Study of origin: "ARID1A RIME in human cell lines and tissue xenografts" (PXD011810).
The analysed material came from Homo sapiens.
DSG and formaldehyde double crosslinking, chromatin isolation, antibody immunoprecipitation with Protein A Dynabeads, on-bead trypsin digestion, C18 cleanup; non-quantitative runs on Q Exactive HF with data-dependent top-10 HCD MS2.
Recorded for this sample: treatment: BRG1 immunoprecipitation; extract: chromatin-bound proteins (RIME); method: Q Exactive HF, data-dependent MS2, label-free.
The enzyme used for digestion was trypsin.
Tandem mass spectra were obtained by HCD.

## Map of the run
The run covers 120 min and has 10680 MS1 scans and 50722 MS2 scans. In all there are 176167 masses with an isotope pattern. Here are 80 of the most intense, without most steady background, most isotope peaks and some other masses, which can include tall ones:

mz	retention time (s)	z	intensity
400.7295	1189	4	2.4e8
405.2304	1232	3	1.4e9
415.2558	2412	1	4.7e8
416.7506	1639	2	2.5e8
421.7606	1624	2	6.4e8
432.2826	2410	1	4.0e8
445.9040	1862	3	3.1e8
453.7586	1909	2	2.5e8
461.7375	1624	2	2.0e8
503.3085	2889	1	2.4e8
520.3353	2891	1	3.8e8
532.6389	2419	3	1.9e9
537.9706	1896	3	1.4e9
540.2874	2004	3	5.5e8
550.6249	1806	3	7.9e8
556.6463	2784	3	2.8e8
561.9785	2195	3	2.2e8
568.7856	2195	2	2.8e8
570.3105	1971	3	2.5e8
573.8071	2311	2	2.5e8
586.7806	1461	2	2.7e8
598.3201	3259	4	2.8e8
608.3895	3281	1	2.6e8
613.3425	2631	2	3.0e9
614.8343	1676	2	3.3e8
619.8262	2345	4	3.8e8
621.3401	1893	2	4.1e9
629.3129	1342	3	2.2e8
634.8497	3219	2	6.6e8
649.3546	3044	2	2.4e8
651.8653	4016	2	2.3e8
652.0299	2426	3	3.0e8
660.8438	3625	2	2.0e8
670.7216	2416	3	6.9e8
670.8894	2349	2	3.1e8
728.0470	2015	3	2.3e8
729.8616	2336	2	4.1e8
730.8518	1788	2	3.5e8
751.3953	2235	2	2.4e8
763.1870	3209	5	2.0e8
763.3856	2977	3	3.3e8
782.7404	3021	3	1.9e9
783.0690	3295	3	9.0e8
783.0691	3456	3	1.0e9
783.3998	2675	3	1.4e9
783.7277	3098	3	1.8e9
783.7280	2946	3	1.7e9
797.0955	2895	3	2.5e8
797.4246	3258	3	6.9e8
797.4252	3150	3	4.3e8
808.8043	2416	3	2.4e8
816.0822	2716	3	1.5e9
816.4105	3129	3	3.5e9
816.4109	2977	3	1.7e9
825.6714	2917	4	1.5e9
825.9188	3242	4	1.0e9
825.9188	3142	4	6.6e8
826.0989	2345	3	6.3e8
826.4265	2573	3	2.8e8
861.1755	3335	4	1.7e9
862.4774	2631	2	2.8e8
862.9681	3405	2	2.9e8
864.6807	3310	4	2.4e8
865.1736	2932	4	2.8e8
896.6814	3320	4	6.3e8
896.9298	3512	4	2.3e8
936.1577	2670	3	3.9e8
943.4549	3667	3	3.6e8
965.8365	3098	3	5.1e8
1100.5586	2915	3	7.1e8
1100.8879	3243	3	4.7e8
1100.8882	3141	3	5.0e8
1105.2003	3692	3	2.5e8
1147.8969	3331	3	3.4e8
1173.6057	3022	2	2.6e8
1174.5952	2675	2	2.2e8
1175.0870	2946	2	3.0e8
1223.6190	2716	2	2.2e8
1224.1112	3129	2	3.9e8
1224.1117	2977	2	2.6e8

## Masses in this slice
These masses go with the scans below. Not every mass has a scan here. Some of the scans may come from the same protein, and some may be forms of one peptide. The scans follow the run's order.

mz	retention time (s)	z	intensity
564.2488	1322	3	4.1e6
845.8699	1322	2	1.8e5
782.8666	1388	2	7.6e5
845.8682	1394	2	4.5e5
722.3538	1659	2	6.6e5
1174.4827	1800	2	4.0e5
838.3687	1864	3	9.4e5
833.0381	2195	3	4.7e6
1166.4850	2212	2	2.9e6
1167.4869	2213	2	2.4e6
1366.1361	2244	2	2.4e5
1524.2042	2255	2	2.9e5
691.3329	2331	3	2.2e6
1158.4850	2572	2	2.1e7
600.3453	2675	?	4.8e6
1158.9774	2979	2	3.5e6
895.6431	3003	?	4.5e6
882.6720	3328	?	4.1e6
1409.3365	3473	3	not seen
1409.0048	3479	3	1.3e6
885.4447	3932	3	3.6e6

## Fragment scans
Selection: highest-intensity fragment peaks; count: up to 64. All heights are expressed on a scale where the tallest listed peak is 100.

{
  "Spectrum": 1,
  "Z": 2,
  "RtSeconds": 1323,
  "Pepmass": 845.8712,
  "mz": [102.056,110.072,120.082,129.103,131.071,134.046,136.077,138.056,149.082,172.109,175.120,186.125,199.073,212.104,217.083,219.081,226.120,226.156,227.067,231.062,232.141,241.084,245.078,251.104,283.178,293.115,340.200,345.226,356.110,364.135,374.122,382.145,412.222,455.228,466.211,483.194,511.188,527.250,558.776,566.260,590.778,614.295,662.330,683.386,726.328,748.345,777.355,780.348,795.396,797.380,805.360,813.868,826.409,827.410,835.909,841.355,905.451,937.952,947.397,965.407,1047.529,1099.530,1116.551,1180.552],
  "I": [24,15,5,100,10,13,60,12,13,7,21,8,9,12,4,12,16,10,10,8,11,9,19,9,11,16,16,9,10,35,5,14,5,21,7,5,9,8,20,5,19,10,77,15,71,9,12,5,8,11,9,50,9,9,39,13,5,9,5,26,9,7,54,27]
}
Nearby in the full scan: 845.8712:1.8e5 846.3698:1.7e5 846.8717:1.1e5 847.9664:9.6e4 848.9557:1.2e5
Assignments: 175.120 -> y1; 466.211 -> y4; 726.328 -> y6; 841.355 -> y7; 1180.552 -> y10; 590.778 -> y10(2+); 780.348 -> y13(2+); 219.081 -> b2; 382.145 -> b3; 511.188 -> b4; 965.407 -> b8; 662.330 -> y6-CH4SO; 777.355 -> y7-CH4SO; 905.451 -> y8-CH4SO; 1116.551 -> y10-CH4SO; 558.776 -> y10-CH4SO(2+); 748.345 -> y13-CH4SO(2+); 364.135 -> b3-H2O; 947.397 -> b8-H2O; 483.194 -> a4; 813.868 -> prec-CH4SO(2+); 340.200 -> PNK internal; 455.228 -> PNKD internal; 102.056 -> imm E; 136.077 -> imm Y
Best candidate: MSYEPNKDPYGSM(+15.99)R [high, 99%]

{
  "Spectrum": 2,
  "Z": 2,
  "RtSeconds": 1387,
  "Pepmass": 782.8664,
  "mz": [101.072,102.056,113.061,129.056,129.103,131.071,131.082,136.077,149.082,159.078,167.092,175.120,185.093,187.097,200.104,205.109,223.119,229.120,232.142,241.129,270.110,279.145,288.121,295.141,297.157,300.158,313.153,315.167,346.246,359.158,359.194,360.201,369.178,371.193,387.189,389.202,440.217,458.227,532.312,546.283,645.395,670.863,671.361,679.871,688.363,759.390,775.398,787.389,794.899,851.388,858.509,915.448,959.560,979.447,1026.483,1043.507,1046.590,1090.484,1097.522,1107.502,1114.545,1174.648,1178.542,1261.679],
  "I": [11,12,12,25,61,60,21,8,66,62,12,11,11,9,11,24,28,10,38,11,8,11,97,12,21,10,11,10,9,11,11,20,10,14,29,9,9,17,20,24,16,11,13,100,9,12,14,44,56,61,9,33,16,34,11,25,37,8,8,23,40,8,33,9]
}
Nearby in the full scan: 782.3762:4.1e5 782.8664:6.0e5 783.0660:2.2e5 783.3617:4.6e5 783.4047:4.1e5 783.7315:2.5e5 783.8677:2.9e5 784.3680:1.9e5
Assignments: 175.120 -> y1; 232.142 -> y2; 360.201 -> y3; 546.283 -> y4; 851.388 -> y7; 979.447 -> y8; 1107.502 -> y9; 1178.542 -> y10; 159.078 -> b2; 288.121 -> b3; 387.189 -> b4; 458.227 -> b5; 787.389 -> y7-CH4SO; 915.448 -> y8-CH4SO; 1043.507 -> y9-CH4SO; 1090.484 -> y9-NH3; 1114.545 -> y10-CH4SO; 270.110 -> b3-H2O; 369.178 -> b4-H2O; 440.217 -> b5-H2O; 131.082 -> a2; 359.194 -> a4; 300.158 -> AEV internal; 371.193 -> AEVA internal; 101.072 -> imm Q; 102.056 -> imm E
Best candidate: SAEVAQQGTM(+15.99)WQGR [high, 99%]

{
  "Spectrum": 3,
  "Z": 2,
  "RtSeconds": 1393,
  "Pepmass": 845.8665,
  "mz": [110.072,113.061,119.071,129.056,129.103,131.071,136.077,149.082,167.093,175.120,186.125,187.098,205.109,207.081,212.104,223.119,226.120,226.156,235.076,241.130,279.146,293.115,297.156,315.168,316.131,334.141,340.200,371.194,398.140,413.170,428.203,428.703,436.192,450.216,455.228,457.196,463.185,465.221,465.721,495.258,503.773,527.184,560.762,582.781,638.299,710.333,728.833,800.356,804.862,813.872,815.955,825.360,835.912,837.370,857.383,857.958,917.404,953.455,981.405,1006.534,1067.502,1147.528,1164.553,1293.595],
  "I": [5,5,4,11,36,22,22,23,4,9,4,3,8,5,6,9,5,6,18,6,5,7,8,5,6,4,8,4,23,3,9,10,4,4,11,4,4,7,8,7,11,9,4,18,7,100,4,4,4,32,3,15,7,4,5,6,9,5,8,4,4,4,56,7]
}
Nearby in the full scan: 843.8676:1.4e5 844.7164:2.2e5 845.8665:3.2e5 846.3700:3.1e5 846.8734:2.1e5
Assignments: 175.120 -> y1; 450.216 -> y4; 710.333 -> y6; 825.360 -> y7; 953.455 -> y8; 1067.502 -> y9; 1164.553 -> y10; 582.781 -> y10(2+); 1293.595 -> y11; 728.833 -> y12(2+); 235.076 -> b2; 398.140 -> b3; 527.184 -> b4; 981.405 -> b8; 1147.528 -> y10-NH3; 638.299 -> y11-H2O(2+); 334.141 -> b3-CH4SO; 463.185 -> b4-CH4SO; 917.404 -> b8-CH4SO; 207.081 -> a2; 813.872 -> prec-CH4SO(2+); 212.104 -> PN internal; 293.115 -> YE internal; 340.200 -> PNK internal; 455.228 -> PNKD internal; 136.077 -> imm Y
Best candidate: M(+15.99)SYEPNKDPYGSMR [high, 99%]

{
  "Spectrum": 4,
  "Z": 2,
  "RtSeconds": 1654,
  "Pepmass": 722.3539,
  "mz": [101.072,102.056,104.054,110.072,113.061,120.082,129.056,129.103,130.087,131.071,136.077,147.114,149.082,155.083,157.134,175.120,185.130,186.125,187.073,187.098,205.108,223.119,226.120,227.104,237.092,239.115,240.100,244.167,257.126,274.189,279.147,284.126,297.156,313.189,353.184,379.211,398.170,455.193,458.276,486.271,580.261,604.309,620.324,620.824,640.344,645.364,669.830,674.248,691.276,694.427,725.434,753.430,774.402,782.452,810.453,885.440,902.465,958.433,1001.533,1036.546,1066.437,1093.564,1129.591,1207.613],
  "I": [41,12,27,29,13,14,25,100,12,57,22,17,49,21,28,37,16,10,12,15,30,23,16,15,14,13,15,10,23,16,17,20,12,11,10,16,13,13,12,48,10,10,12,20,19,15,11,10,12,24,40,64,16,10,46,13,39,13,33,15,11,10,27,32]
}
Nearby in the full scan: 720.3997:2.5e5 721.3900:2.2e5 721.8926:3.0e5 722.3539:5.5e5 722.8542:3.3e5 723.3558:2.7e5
Assignments: 237.092 -> y2; 691.276 -> y7; 958.433 -> y10; 486.271 -> b4; 640.344 -> b6; 753.430 -> b7; 810.453 -> b8; 1036.546 -> b10; 1093.564 -> b11; 1207.613 -> b12; 604.309 -> b12(2+); 669.830 -> b13(2+); 674.248 -> y7-NH3; 458.276 -> a4; 725.434 -> a7; 782.452 -> a8; 284.126 -> EPG internal; 398.170 -> PEGN internal; 102.056 -> imm E; 104.054 -> imm M
Best candidate: VRTEPGIGPEGNMS [high, 99%]

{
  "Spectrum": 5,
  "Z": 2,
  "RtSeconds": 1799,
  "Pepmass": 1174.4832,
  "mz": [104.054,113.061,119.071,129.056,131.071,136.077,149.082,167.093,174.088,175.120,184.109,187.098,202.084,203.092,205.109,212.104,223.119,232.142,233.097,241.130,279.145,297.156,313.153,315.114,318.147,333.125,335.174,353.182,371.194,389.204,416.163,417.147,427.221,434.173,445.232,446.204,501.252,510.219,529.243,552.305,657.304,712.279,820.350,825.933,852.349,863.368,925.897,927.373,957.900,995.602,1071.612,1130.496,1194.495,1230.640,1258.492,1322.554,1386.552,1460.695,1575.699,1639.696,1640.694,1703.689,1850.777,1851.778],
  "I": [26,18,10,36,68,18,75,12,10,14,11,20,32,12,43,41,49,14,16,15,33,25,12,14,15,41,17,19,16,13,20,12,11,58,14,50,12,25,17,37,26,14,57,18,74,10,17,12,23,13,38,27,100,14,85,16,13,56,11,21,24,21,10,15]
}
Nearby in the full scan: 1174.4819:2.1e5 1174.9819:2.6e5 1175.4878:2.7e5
Assignments: 175.120 -> y1; 232.142 -> y2; 510.219 -> y4; 712.279 -> y6; 927.373 -> y8; 1258.492 -> y11; 1386.552 -> y12; 1703.689 -> y15; 852.349 -> y15(2+); 957.900 -> y17(2+); 202.084 -> b2; 333.125 -> b3; 434.173 -> b4; 863.368 -> y8-CH4SO; 1194.495 -> y11-CH4SO; 1322.554 -> y12-CH4SO; 1639.696 -> y15-CH4SO; 820.350 -> y15-CH4SO(2+); 925.897 -> y17-CH4SO(2+); 315.114 -> b3-H2O; 416.163 -> b4-H2O; 417.147 -> b4-NH3; 174.088 -> a2; 313.153 -> TPN internal; 318.147 -> PGY internal; 446.204 -> PGYQ internal; 529.243 -> PNPGY internal; 657.304 -> PNPGYQ internal; 104.054 -> imm M; 136.077 -> imm Y; 1640.694 -> y15-CH4SO+i
Best candidate: NSMTPNPGYQPSM(+15.99)NTSDM(+15.99)MGR [low, 50%]; alternatively NSMTPNPGYQPSM(+15.99)NTSDMM(+15.99)GR [low, 50%]

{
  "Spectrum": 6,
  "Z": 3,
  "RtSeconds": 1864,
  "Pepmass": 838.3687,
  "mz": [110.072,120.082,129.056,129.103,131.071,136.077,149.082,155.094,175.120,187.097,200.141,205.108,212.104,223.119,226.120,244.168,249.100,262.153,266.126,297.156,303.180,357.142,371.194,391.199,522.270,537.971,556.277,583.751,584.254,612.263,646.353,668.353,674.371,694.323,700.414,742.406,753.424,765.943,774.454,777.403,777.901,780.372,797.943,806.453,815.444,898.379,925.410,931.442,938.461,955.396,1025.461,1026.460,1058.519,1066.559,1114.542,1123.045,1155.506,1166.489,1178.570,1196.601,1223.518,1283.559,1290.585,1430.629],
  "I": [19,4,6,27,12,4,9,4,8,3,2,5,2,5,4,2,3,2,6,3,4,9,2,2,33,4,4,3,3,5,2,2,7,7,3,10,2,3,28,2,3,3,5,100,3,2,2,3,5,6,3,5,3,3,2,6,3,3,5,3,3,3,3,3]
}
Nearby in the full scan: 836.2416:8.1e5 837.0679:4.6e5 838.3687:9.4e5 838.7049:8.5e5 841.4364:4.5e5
Assignments: 175.120 -> y1; 262.153 -> y2; 522.270 -> y4; 694.323 -> y6; 898.379 -> y8; 955.396 -> y9; 1166.489 -> y11; 583.751 -> y11(2+); 1223.518 -> y12; 612.263 -> y12(2+); 200.141 -> b2; 556.277 -> b6; 931.442 -> b9; 1290.585 -> b13; 226.120 -> APG internal; 357.142 -> PGSD internal; 120.082 -> imm F; 136.077 -> imm Y; 584.254 -> y11(2+)+i
Best candidate: KAPGSDPFMSSGQGPNGGM(+15.99)GDPYSR [fairly high, 90%]

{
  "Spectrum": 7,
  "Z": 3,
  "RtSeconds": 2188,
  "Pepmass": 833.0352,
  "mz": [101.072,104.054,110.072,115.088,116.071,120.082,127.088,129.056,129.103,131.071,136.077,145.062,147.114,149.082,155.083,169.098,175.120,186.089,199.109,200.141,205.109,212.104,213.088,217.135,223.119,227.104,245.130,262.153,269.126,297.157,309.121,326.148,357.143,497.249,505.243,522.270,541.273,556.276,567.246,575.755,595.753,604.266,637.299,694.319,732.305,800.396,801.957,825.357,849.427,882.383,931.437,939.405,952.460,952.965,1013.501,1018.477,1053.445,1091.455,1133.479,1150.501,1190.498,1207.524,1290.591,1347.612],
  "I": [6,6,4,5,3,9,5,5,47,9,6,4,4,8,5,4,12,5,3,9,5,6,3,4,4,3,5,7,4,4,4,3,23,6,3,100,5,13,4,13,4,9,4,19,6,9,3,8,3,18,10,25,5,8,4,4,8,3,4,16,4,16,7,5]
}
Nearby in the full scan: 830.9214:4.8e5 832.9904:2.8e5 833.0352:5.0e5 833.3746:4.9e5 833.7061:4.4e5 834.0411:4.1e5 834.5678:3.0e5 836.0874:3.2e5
Compared with scan 6, this peptide measures about 16.00 Da lighter. Shared peaks include that scan's b2, b6, b9, b13, y1, y2, y4 and y6. Shifted by that mass, divided by the ion's charge: scan 6's y8 to 882.383, y9 to 939.405, y11 to 1150.501, y11(2+) to 575.755, y12 to 1207.524.
Assignments: 175.120 -> y1; 262.153 -> y2; 522.270 -> y4; 637.299 -> y5; 694.319 -> y6; 825.357 -> y7; 882.383 -> y8; 939.405 -> y9; 1053.445 -> y10; 1150.501 -> y11; 575.755 -> y11(2+); 1207.524 -> y12; 604.266 -> y12(2+); 200.141 -> b2; 556.276 -> b6; 800.396 -> b8; 931.437 -> b9; 1018.477 -> b10; 1290.591 -> b13; 1347.612 -> b14; 505.243 -> y4-NH3; 1133.479 -> y11-NH3; 567.246 -> y11-NH3(2+); 1190.498 -> y12-NH3; 595.753 -> y12-NH3(2+); 169.098 -> b4-NH3(2+); 127.088 -> PG-CO internal; 145.062 -> GS internal; 155.083 -> PG internal; 186.089 -> GQ internal; 212.104 -> PN internal; 213.088 -> DP internal; 217.135 -> PF-CO internal; 245.130 -> PF internal; 269.126 -> GPN internal; 326.148 -> GPNG internal; 357.143 -> PGSD internal; 101.072 -> imm Q; 104.054 -> imm M; 120.082 -> imm F; 136.077 -> imm Y
Best candidate: KAPGSDPFMSSGQGPNGGMGDPYSR [high, 99%]

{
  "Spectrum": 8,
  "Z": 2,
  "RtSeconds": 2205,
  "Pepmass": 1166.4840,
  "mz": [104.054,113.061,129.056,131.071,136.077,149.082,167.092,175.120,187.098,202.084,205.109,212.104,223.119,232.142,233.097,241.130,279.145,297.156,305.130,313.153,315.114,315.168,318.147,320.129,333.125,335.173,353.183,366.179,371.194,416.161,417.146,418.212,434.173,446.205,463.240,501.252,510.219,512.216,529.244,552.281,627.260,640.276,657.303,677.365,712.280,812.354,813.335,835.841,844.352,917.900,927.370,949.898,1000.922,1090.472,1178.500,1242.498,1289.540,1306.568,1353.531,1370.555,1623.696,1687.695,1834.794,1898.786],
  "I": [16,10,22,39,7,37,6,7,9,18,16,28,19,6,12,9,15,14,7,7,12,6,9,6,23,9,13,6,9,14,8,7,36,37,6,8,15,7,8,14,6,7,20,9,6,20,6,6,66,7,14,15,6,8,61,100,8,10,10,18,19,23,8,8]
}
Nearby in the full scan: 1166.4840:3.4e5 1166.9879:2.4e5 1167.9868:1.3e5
Assignments: 175.120 -> y1; 232.142 -> y2; 510.219 -> y4; 712.280 -> y6; 813.335 -> y7; 927.370 -> y8; 1242.498 -> y11; 1370.555 -> y12; 1687.695 -> y15; 844.352 -> y15(2+); 1898.786 -> y17; 949.898 -> y17(2+); 202.084 -> b2; 333.125 -> b3; 434.173 -> b4; 1090.472 -> b10; 1178.500 -> y11-CH4SO; 1306.568 -> y12-CH4SO; 1353.531 -> y12-NH3; 1623.696 -> y15-CH4SO; 812.354 -> y15-CH4SO(2+); 835.841 -> y15-NH3(2+); 1834.794 -> y17-CH4SO; 917.900 -> y17-CH4SO(2+); 315.114 -> b3-H2O; 416.161 -> b4-H2O; 417.146 -> b4-NH3; 627.260 -> b6-H2O; 305.130 -> a3; 212.104 -> PN internal; 233.097 -> MT internal; 313.153 -> TPN internal; 318.147 -> PGY internal; 320.129 -> SMT internal; 366.179 -> PNPG internal; 446.205 -> PGYQ internal; 529.244 -> PNPGY internal; 657.303 -> PNPGYQ internal; 104.054 -> imm M; 136.077 -> imm Y
Best candidate: NSMTPNPGYQPSMNTSDMM(+15.99)GR [low, 55%]; alternatively NSMTPNPGYQPSMNTSDM(+15.99)MGR [low, 45%]

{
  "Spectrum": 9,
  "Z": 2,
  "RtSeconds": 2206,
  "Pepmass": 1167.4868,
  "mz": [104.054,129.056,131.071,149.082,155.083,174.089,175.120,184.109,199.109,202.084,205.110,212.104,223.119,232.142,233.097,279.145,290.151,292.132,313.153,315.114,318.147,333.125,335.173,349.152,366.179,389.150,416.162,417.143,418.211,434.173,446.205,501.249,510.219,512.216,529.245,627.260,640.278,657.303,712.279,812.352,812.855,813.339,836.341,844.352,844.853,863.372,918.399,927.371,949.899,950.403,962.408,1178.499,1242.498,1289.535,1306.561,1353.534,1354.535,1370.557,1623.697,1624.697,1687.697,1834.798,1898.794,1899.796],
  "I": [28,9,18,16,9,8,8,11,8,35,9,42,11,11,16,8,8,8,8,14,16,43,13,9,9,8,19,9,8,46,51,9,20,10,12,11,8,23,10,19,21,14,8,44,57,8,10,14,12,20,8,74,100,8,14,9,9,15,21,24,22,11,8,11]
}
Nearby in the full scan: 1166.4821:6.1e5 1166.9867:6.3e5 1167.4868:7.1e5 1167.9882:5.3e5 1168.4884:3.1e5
Assignments: 175.120 -> y1; 232.142 -> y2; 510.219 -> y4; 712.279 -> y6; 927.371 -> y8; 1242.498 -> y11; 1370.557 -> y12; 1687.697 -> y15; 844.352 -> y15(2+); 1898.794 -> y17; 949.899 -> y17(2+); 202.084 -> b2; 333.125 -> b3; 434.173 -> b4; 962.408 -> b9; 863.372 -> y8-CH4SO; 1178.499 -> y11-CH4SO; 1306.561 -> y12-CH4SO; 1353.534 -> y12-NH3; 1623.697 -> y15-CH4SO; 812.352 -> y15-CH4SO(2+); 1834.798 -> y17-CH4SO; 315.114 -> b3-H2O; 416.162 -> b4-H2O; 417.143 -> b4-NH3; 627.260 -> b6-H2O; 174.089 -> a2; 155.083 -> PG internal; 184.109 -> PN-CO internal; 199.109 -> TP internal; 212.104 -> PN internal; 233.097 -> MT internal; 292.132 -> YQ internal; 313.153 -> TPN internal; 318.147 -> PGY internal; 349.152 -> GYQ internal; 366.179 -> PNPG internal; 446.205 -> PGYQ internal; 529.245 -> PNPGY internal; 657.303 -> PNPGYQ internal; 104.054 -> imm M; 812.855 -> y15-CH4SO(2+)+i; 844.853 -> y15(2+)+i; 950.403 -> y17(2+)+i; 1354.535 -> y12-NH3+i; 1624.697 -> y15-CH4SO+i; 1899.796 -> y17+i
Best candidate: NSMTPNPGYQPSMNTSDMM(+15.99)GR picked at isotope +2 [low, 55%]; alternatively NSMTPNPGYQPSMNTSDM(+15.99)MGR picked at isotope +2 [low, 45%]

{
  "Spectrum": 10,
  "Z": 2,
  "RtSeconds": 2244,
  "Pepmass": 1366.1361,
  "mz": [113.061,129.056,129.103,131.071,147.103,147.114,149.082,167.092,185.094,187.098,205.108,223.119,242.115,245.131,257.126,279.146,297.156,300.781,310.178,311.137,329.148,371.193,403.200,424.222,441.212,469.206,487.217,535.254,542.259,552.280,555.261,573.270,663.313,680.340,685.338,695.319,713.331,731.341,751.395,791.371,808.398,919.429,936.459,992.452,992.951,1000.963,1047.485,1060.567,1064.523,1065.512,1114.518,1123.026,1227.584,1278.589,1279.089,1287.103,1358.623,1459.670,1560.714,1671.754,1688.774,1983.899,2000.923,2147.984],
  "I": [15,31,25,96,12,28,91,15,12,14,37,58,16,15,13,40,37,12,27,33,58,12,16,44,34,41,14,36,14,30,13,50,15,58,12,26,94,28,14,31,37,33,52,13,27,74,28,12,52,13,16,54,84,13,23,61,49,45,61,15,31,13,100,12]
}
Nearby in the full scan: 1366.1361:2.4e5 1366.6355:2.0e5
Assignments: 147.114 -> y1; 310.178 -> y2; 424.222 -> y3; 552.280 -> y4; 680.340 -> y5; 808.398 -> y6; 936.459 -> y7; 1064.523 -> y8; 1227.584 -> y9; 1358.623 -> y10; 1459.670 -> y11; 1560.714 -> y12; 1688.774 -> y13; 2000.923 -> y16; 1000.963 -> y16(2+); 2147.984 -> y17; 1123.026 -> y18(2+); 1287.103 -> y22(2+); 487.217 -> b6; 731.341 -> b8; 129.103 -> y1-H2O; 535.254 -> y4-NH3; 663.313 -> y5-NH3; 791.371 -> y6-NH3; 919.429 -> y7-NH3; 1047.485 -> y8-NH3; 1671.754 -> y13-NH3; 1983.899 -> y16-NH3; 992.452 -> y16-NH3(2+); 1114.518 -> y18-NH3(2+); 1278.589 -> y22-NH3(2+); 469.206 -> b6-H2O; 713.331 -> b8-H2O; 185.094 -> PS internal; 242.115 -> PSG internal; 245.131 -> PF internal; 257.126 -> QQ internal; 329.148 -> PSGS internal; 441.212 -> PSQQ internal; 542.259 -> PSQQT internal; 573.270 -> PSGSPF internal; 685.338 -> PFPSQQ internal; 992.951 -> y16-NH3(2+)+i; 1279.089 -> y22-NH3(2+)+i
Best candidate: GTPSGSPFPSQQTTMYQQQQQNYK [high, 99%]

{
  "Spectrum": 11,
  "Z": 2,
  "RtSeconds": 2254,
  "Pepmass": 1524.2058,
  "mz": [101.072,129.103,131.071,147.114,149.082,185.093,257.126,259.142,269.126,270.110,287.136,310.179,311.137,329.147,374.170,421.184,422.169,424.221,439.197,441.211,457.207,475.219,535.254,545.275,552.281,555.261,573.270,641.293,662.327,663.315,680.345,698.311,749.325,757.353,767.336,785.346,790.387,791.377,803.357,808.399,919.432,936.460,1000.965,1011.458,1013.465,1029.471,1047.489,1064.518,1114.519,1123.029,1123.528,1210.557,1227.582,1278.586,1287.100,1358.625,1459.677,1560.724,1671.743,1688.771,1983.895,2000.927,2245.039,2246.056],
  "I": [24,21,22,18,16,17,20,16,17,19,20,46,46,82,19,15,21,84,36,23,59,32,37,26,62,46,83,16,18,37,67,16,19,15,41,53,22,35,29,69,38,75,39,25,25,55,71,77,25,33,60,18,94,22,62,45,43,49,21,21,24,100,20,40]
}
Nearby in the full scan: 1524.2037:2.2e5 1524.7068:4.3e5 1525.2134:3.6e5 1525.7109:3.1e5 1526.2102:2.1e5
Compared with scan 10, this peptide measures about 316.14 Da heavier. The peaks in common include that scan's y10, y11, y12, y13, y16, y16(2+), y18(2+) and y22(2+). Shifted by that mass: scan 10's b6 to 803.357 (b9 here), b8 to 1047.489 (b11 here).
Assignments: 147.114 -> y1; 310.179 -> y2; 424.221 -> y3; 552.281 -> y4; 680.345 -> y5; 808.399 -> y6; 936.460 -> y7; 1064.518 -> y8; 1227.582 -> y9; 1358.625 -> y10; 1459.677 -> y11; 1560.724 -> y12; 1688.771 -> y13; 2000.927 -> y16; 1000.965 -> y16(2+); 2245.039 -> y18; 1123.029 -> y18(2+); 1287.100 -> y22(2+); 374.170 -> b4; 475.219 -> b5; 803.357 -> b9; 1047.489 -> b11; 1983.895 -> b19; 129.103 -> y1-H2O; 535.254 -> y4-NH3; 663.315 -> y5-NH3; 791.377 -> y6-NH3; 919.432 -> y7-NH3; 1210.557 -> y9-NH3; 1114.519 -> y18-NH3(2+); 1278.586 -> y22-NH3(2+); 457.207 -> b5-H2O; 641.293 -> b7-H2O; 698.311 -> b8-H2O; 785.346 -> b9-H2O; 1029.471 -> b11-H2O; 185.093 -> PS internal; 257.126 -> QQ internal; 269.126 -> TQG-H2O internal; 287.136 -> TQG internal; 329.147 -> PSGS internal; 441.211 -> PSQQ internal; 573.270 -> PSGSPF internal; 101.072 -> imm Q; 1123.528 -> y18(2+)+i; 2246.056 -> y18+i
Best candidate: STQGTPSGSPFPSQQTTMYQQQQQNYK [high, 99%]

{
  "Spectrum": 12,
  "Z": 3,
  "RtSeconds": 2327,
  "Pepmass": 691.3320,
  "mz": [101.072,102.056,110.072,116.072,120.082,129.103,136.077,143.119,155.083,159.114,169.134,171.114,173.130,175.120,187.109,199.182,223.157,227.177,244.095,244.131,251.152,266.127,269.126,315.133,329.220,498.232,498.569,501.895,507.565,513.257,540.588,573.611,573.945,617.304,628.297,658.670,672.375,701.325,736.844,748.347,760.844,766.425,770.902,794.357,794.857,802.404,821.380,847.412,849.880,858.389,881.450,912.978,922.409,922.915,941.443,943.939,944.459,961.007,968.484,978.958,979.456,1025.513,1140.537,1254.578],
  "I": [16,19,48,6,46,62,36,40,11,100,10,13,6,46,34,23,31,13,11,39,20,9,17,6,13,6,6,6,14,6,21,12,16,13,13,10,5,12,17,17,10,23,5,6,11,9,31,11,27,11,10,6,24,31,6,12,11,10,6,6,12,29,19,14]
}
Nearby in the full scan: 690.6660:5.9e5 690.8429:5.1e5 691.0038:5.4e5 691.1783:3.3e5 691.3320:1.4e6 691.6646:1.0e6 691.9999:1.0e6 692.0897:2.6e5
Assignments: 175.120 -> y1; 766.425 -> y6; 881.450 -> y7; 968.484 -> y8; 1025.513 -> y9; 513.257 -> y9(2+); 1140.537 -> y10; 1254.578 -> y11; 701.325 -> y12(2+); 736.844 -> y13(2+); 794.357 -> y14(2+); 858.389 -> y15(2+); 187.109 -> b2; 244.131 -> b3; 849.880 -> y15-NH3(2+); 159.114 -> a2; 315.133 -> QDA internal; 101.072 -> imm Q; 120.082 -> imm F
Best candidate: SVGIQDAFNDGSDSTFQKR [high, 99%]

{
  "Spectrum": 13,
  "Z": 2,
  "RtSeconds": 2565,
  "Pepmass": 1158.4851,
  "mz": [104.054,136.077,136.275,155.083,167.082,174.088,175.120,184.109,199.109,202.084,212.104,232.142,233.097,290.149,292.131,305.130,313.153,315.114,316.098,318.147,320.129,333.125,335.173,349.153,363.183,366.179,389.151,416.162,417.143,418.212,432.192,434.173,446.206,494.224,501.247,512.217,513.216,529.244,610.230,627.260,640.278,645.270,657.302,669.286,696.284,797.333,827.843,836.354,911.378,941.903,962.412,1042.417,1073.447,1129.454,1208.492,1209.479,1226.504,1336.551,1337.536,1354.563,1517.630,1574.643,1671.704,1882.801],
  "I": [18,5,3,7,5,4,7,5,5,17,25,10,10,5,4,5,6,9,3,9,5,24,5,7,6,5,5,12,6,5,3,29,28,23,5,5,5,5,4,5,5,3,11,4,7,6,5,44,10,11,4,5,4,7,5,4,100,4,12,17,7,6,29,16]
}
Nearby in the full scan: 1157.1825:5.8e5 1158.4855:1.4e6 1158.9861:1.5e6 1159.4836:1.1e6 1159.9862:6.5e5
Assignments: 175.120 -> y1; 232.142 -> y2; 363.183 -> y3; 494.224 -> y4; 696.284 -> y6; 797.333 -> y7; 911.378 -> y8; 1042.417 -> y9; 1129.454 -> y10; 1226.504 -> y11; 1354.563 -> y12; 1517.630 -> y13; 1574.643 -> y14; 1671.704 -> y15; 836.354 -> y15(2+); 1882.801 -> y17; 941.903 -> y17(2+); 202.084 -> b2; 333.125 -> b3; 434.173 -> b4; 645.270 -> b6; 962.412 -> b9; 1208.492 -> y11-H2O; 1209.479 -> y11-NH3; 1336.551 -> y12-H2O; 1337.536 -> y12-NH3; 827.843 -> y15-NH3(2+); 315.114 -> b3-H2O; 316.098 -> b3-NH3; 416.162 -> b4-H2O; 417.143 -> b4-NH3; 513.216 -> b5-H2O; 627.260 -> b6-H2O; 1073.447 -> b10-NH3; 174.088 -> a2; 305.130 -> a3; 155.083 -> PG internal; 184.109 -> PN-CO internal; 199.109 -> TP internal; 212.104 -> PN internal; 233.097 -> MT internal; 292.131 -> YQ internal; 313.153 -> TPN internal; 318.147 -> PGY internal; 320.129 -> SMT internal; 349.153 -> GYQ internal; 366.179 -> PNPG internal; 432.192 -> NPGY internal; 446.206 -> PGYQ internal; 529.244 -> PNPGY internal; 657.302 -> PNPGYQ internal; 104.054 -> imm M; 136.077 -> imm Y
Best candidate: NSMTPNPGYQPSMNTSDMMGR [high, 99%]

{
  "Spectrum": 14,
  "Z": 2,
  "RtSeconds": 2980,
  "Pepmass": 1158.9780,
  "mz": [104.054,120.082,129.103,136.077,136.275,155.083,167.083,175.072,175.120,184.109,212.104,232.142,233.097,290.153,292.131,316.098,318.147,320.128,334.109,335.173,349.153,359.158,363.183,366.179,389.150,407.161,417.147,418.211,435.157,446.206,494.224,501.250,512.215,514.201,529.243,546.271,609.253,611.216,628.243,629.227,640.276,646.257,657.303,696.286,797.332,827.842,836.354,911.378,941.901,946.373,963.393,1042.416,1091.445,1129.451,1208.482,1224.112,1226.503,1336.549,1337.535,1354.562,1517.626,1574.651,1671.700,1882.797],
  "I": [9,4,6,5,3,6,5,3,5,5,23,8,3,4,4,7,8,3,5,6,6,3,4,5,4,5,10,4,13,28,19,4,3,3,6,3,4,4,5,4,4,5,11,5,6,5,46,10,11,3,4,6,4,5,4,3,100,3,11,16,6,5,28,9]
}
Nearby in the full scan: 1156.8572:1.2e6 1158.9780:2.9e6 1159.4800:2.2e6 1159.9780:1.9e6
Relative to scan 13, the neutral mass is about 0.99 Da heavier. Shared peaks include scan 13's y11, y12, y13, y14, y15, y15(2+), y17 and y17(2+). Shifted by that mass: scan 13's b3 to 334.109, b4 to 435.157, b6 to 646.257, b9 to 963.393.
Assignments: 175.120 -> y1; 232.142 -> y2; 363.183 -> y3; 494.224 -> y4; 609.253 -> y5; 696.286 -> y6; 797.332 -> y7; 911.378 -> y8; 1042.416 -> y9; 1129.451 -> y10; 1226.503 -> y11; 1354.562 -> y12; 1517.626 -> y13; 1574.651 -> y14; 1671.700 -> y15; 836.354 -> y15(2+); 1882.797 -> y17; 941.901 -> y17(2+); 334.109 -> b3; 435.157 -> b4; 646.257 -> b6; 963.393 -> b9; 1091.445 -> b10; 1208.482 -> y11-H2O; 1336.549 -> y12-H2O; 1337.535 -> y12-NH3; 827.842 -> y15-NH3(2+); 316.098 -> b3-H2O; 417.147 -> b4-H2O; 514.201 -> b5-H2O; 628.243 -> b6-H2O; 629.227 -> b6-NH3; 946.373 -> b9-NH3; 175.072 -> a2; 407.161 -> a4; 155.083 -> PG internal; 184.109 -> PN-CO internal; 212.104 -> PN internal; 233.097 -> MT internal; 292.131 -> YQ internal; 318.147 -> PGY internal; 320.128 -> SMT internal; 349.153 -> GYQ internal; 366.179 -> PNPG internal; 446.206 -> PGYQ internal; 529.243 -> PNPGY internal; 657.303 -> PNPGYQ internal; 104.054 -> imm M; 136.077 -> imm Y
Best candidate: N(+0.98)SMTPNPGYQPSMNTSDMMGR [fairly high, 95%]

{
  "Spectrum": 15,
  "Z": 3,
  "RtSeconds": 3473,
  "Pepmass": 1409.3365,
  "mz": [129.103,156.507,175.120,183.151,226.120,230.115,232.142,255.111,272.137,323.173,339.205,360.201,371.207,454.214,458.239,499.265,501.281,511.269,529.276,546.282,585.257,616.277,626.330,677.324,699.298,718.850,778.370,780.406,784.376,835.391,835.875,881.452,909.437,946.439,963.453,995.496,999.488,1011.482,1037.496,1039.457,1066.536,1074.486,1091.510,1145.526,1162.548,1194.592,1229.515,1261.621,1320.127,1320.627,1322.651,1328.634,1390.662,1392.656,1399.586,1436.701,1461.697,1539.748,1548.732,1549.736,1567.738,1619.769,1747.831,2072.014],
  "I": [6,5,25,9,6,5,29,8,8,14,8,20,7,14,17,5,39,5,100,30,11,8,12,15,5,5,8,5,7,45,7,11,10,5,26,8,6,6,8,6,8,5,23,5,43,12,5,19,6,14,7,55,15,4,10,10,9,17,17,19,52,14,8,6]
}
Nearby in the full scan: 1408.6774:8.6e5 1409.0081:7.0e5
Assignments: 175.120 -> y1; 232.142 -> y2; 360.201 -> y3; 546.282 -> y4; 677.324 -> y5; 778.370 -> y6; 835.391 -> y7; 963.453 -> y8; 1091.510 -> y9; 1162.548 -> y10; 1261.621 -> y11; 1390.662 -> y12; 1461.697 -> y13; 1548.732 -> y14; 1619.769 -> y15; 1747.831 -> y16; 2072.014 -> y20; 1328.634 -> y25(2+); 272.137 -> b2; 371.207 -> b3; 458.239 -> b4; 529.276 -> b5; 626.330 -> b6; 780.406 -> b8; 881.452 -> b9; 995.496 -> b10; 1066.536 -> b11; 1194.592 -> b12; 1322.651 -> b13; 1436.701 -> b14; 718.850 -> b14(2+); 1567.738 -> b15; 784.376 -> b15(2+); 1074.486 -> y9-NH3; 1145.526 -> y10-NH3; 999.488 -> y19-NH3(2+); 1320.127 -> y25-NH3(2+); 255.111 -> b2-NH3; 511.269 -> b5-H2O; 1549.736 -> b15-H2O; 501.281 -> a5; 1539.748 -> a15; 226.120 -> PQ internal; 230.115 -> ASA internal; 323.173 -> PPQ internal; 339.205 -> PIQ internal; 454.214 -> MPPQ internal; 585.257 -> PPQMM internal; 1320.627 -> y25-NH3(2+)+i
Best candidate: DRVSAPPGTNAQQNMPPQMMGGPIQASAEVAQQGTMWQGR picked at isotope +3 [high, 98%]

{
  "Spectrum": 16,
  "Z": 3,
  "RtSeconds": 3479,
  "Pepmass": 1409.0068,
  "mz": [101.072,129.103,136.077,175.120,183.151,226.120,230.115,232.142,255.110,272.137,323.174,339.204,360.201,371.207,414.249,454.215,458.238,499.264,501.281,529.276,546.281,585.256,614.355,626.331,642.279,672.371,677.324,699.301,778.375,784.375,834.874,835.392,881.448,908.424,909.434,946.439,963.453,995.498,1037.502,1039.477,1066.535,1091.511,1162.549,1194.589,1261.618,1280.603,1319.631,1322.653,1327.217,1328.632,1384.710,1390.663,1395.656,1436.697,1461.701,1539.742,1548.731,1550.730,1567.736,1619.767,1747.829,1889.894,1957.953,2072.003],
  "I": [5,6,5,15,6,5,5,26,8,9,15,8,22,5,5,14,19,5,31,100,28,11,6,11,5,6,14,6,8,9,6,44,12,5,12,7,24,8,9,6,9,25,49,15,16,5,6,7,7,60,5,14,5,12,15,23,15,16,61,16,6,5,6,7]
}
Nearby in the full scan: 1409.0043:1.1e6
Assignments: 175.120 -> y1; 232.142 -> y2; 360.201 -> y3; 546.281 -> y4; 677.324 -> y5; 778.375 -> y6; 835.392 -> y7; 963.453 -> y8; 1091.511 -> y9; 1162.549 -> y10; 1261.618 -> y11; 1390.663 -> y12; 1461.701 -> y13; 1548.731 -> y14; 1619.767 -> y15; 1747.829 -> y16; 1957.953 -> y18; 2072.003 -> y20; 1328.632 -> y25(2+); 272.137 -> b2; 371.207 -> b3; 458.238 -> b4; 529.276 -> b5; 626.331 -> b6; 881.448 -> b9; 995.498 -> b10; 1066.535 -> b11; 1194.589 -> b12; 1322.653 -> b13; 1436.697 -> b14; 1567.736 -> b15; 784.375 -> b15(2+); 1889.894 -> b18; 1319.631 -> y25-H2O(2+); 255.110 -> b2-NH3; 501.281 -> a5; 1539.742 -> a15; 226.120 -> PQ internal; 230.115 -> ASA internal; 323.174 -> PPQ internal; 339.204 -> PIQ internal; 414.249 -> RVSA internal; 454.215 -> MPPQ internal; 585.256 -> PPQMM internal; 642.279 -> PPQMMG internal; 101.072 -> imm Q
Best candidate: DRVSAPPGTNAQQNMPPQMMGGPIQASAEVAQQGTMWQGR picked at isotope +2 [high, 99%]

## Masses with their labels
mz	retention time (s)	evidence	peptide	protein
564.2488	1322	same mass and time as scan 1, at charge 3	MSYEPNKDPYGSM(+15.99)R	ARID1A
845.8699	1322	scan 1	MSYEPNKDPYGSM(+15.99)R	ARID1A
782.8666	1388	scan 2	SAEVAQQGTM(+15.99)WQGR	ARID1A
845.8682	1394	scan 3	M(+15.99)SYEPNKDPYGSMR	ARID1A
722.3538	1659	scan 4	VRTEPGIGPEGNMS	ARID1A
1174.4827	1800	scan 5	NSMTPNPGYQPSM(+15.99)NTSDM(+15.99)MGR (site uncertain)	ARID1A
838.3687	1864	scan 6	KAPGSDPFMSSGQGPNGGM(+15.99)GDPYSR	ARID1A
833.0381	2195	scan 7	KAPGSDPFMSSGQGPNGGMGDPYSR	ARID1A
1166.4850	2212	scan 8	NSMTPNPGYQPSMNTSDMM(+15.99)GR (site uncertain)	ARID1A
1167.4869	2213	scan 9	NSMTPNPGYQPSMNTSDMM(+15.99)GR picked at isotope +2 (site uncertain)	ARID1A
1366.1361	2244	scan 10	GTPSGSPFPSQQTTMYQQQQQNYK	ARID1A
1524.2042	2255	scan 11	STQGTPSGSPFPSQQTTMYQQQQQNYK	ARID1A
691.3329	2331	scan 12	SVGIQDAFNDGSDSTFQKR	ARID1A
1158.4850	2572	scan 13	NSMTPNPGYQPSMNTSDMMGR	ARID1A
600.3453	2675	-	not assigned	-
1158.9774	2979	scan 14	N(+0.98)SMTPNPGYQPSMNTSDMMGR	ARID1A
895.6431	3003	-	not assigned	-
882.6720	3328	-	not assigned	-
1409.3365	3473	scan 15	DRVSAPPGTNAQQNMPPQMMGGPIQASAEVAQQGTMWQGR picked at isotope +3	ARID1A
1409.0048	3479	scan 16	DRVSAPPGTNAQQNMPPQMMGGPIQASAEVAQQGTMWQGR picked at isotope +2	ARID1A
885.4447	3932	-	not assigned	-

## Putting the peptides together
- Scans 1, 2, 3, 4, 5, 6, 7, 8, 9, 10, 11, 12, 13, 14, 15 and 16: 9 peptides of AT-rich interactive domain-containing protein 1A (ARID1A, O14497). These scans cover residues 1184-1262, 1288-1301, 1344-1370 and 1462-1501 of its 2285 residues.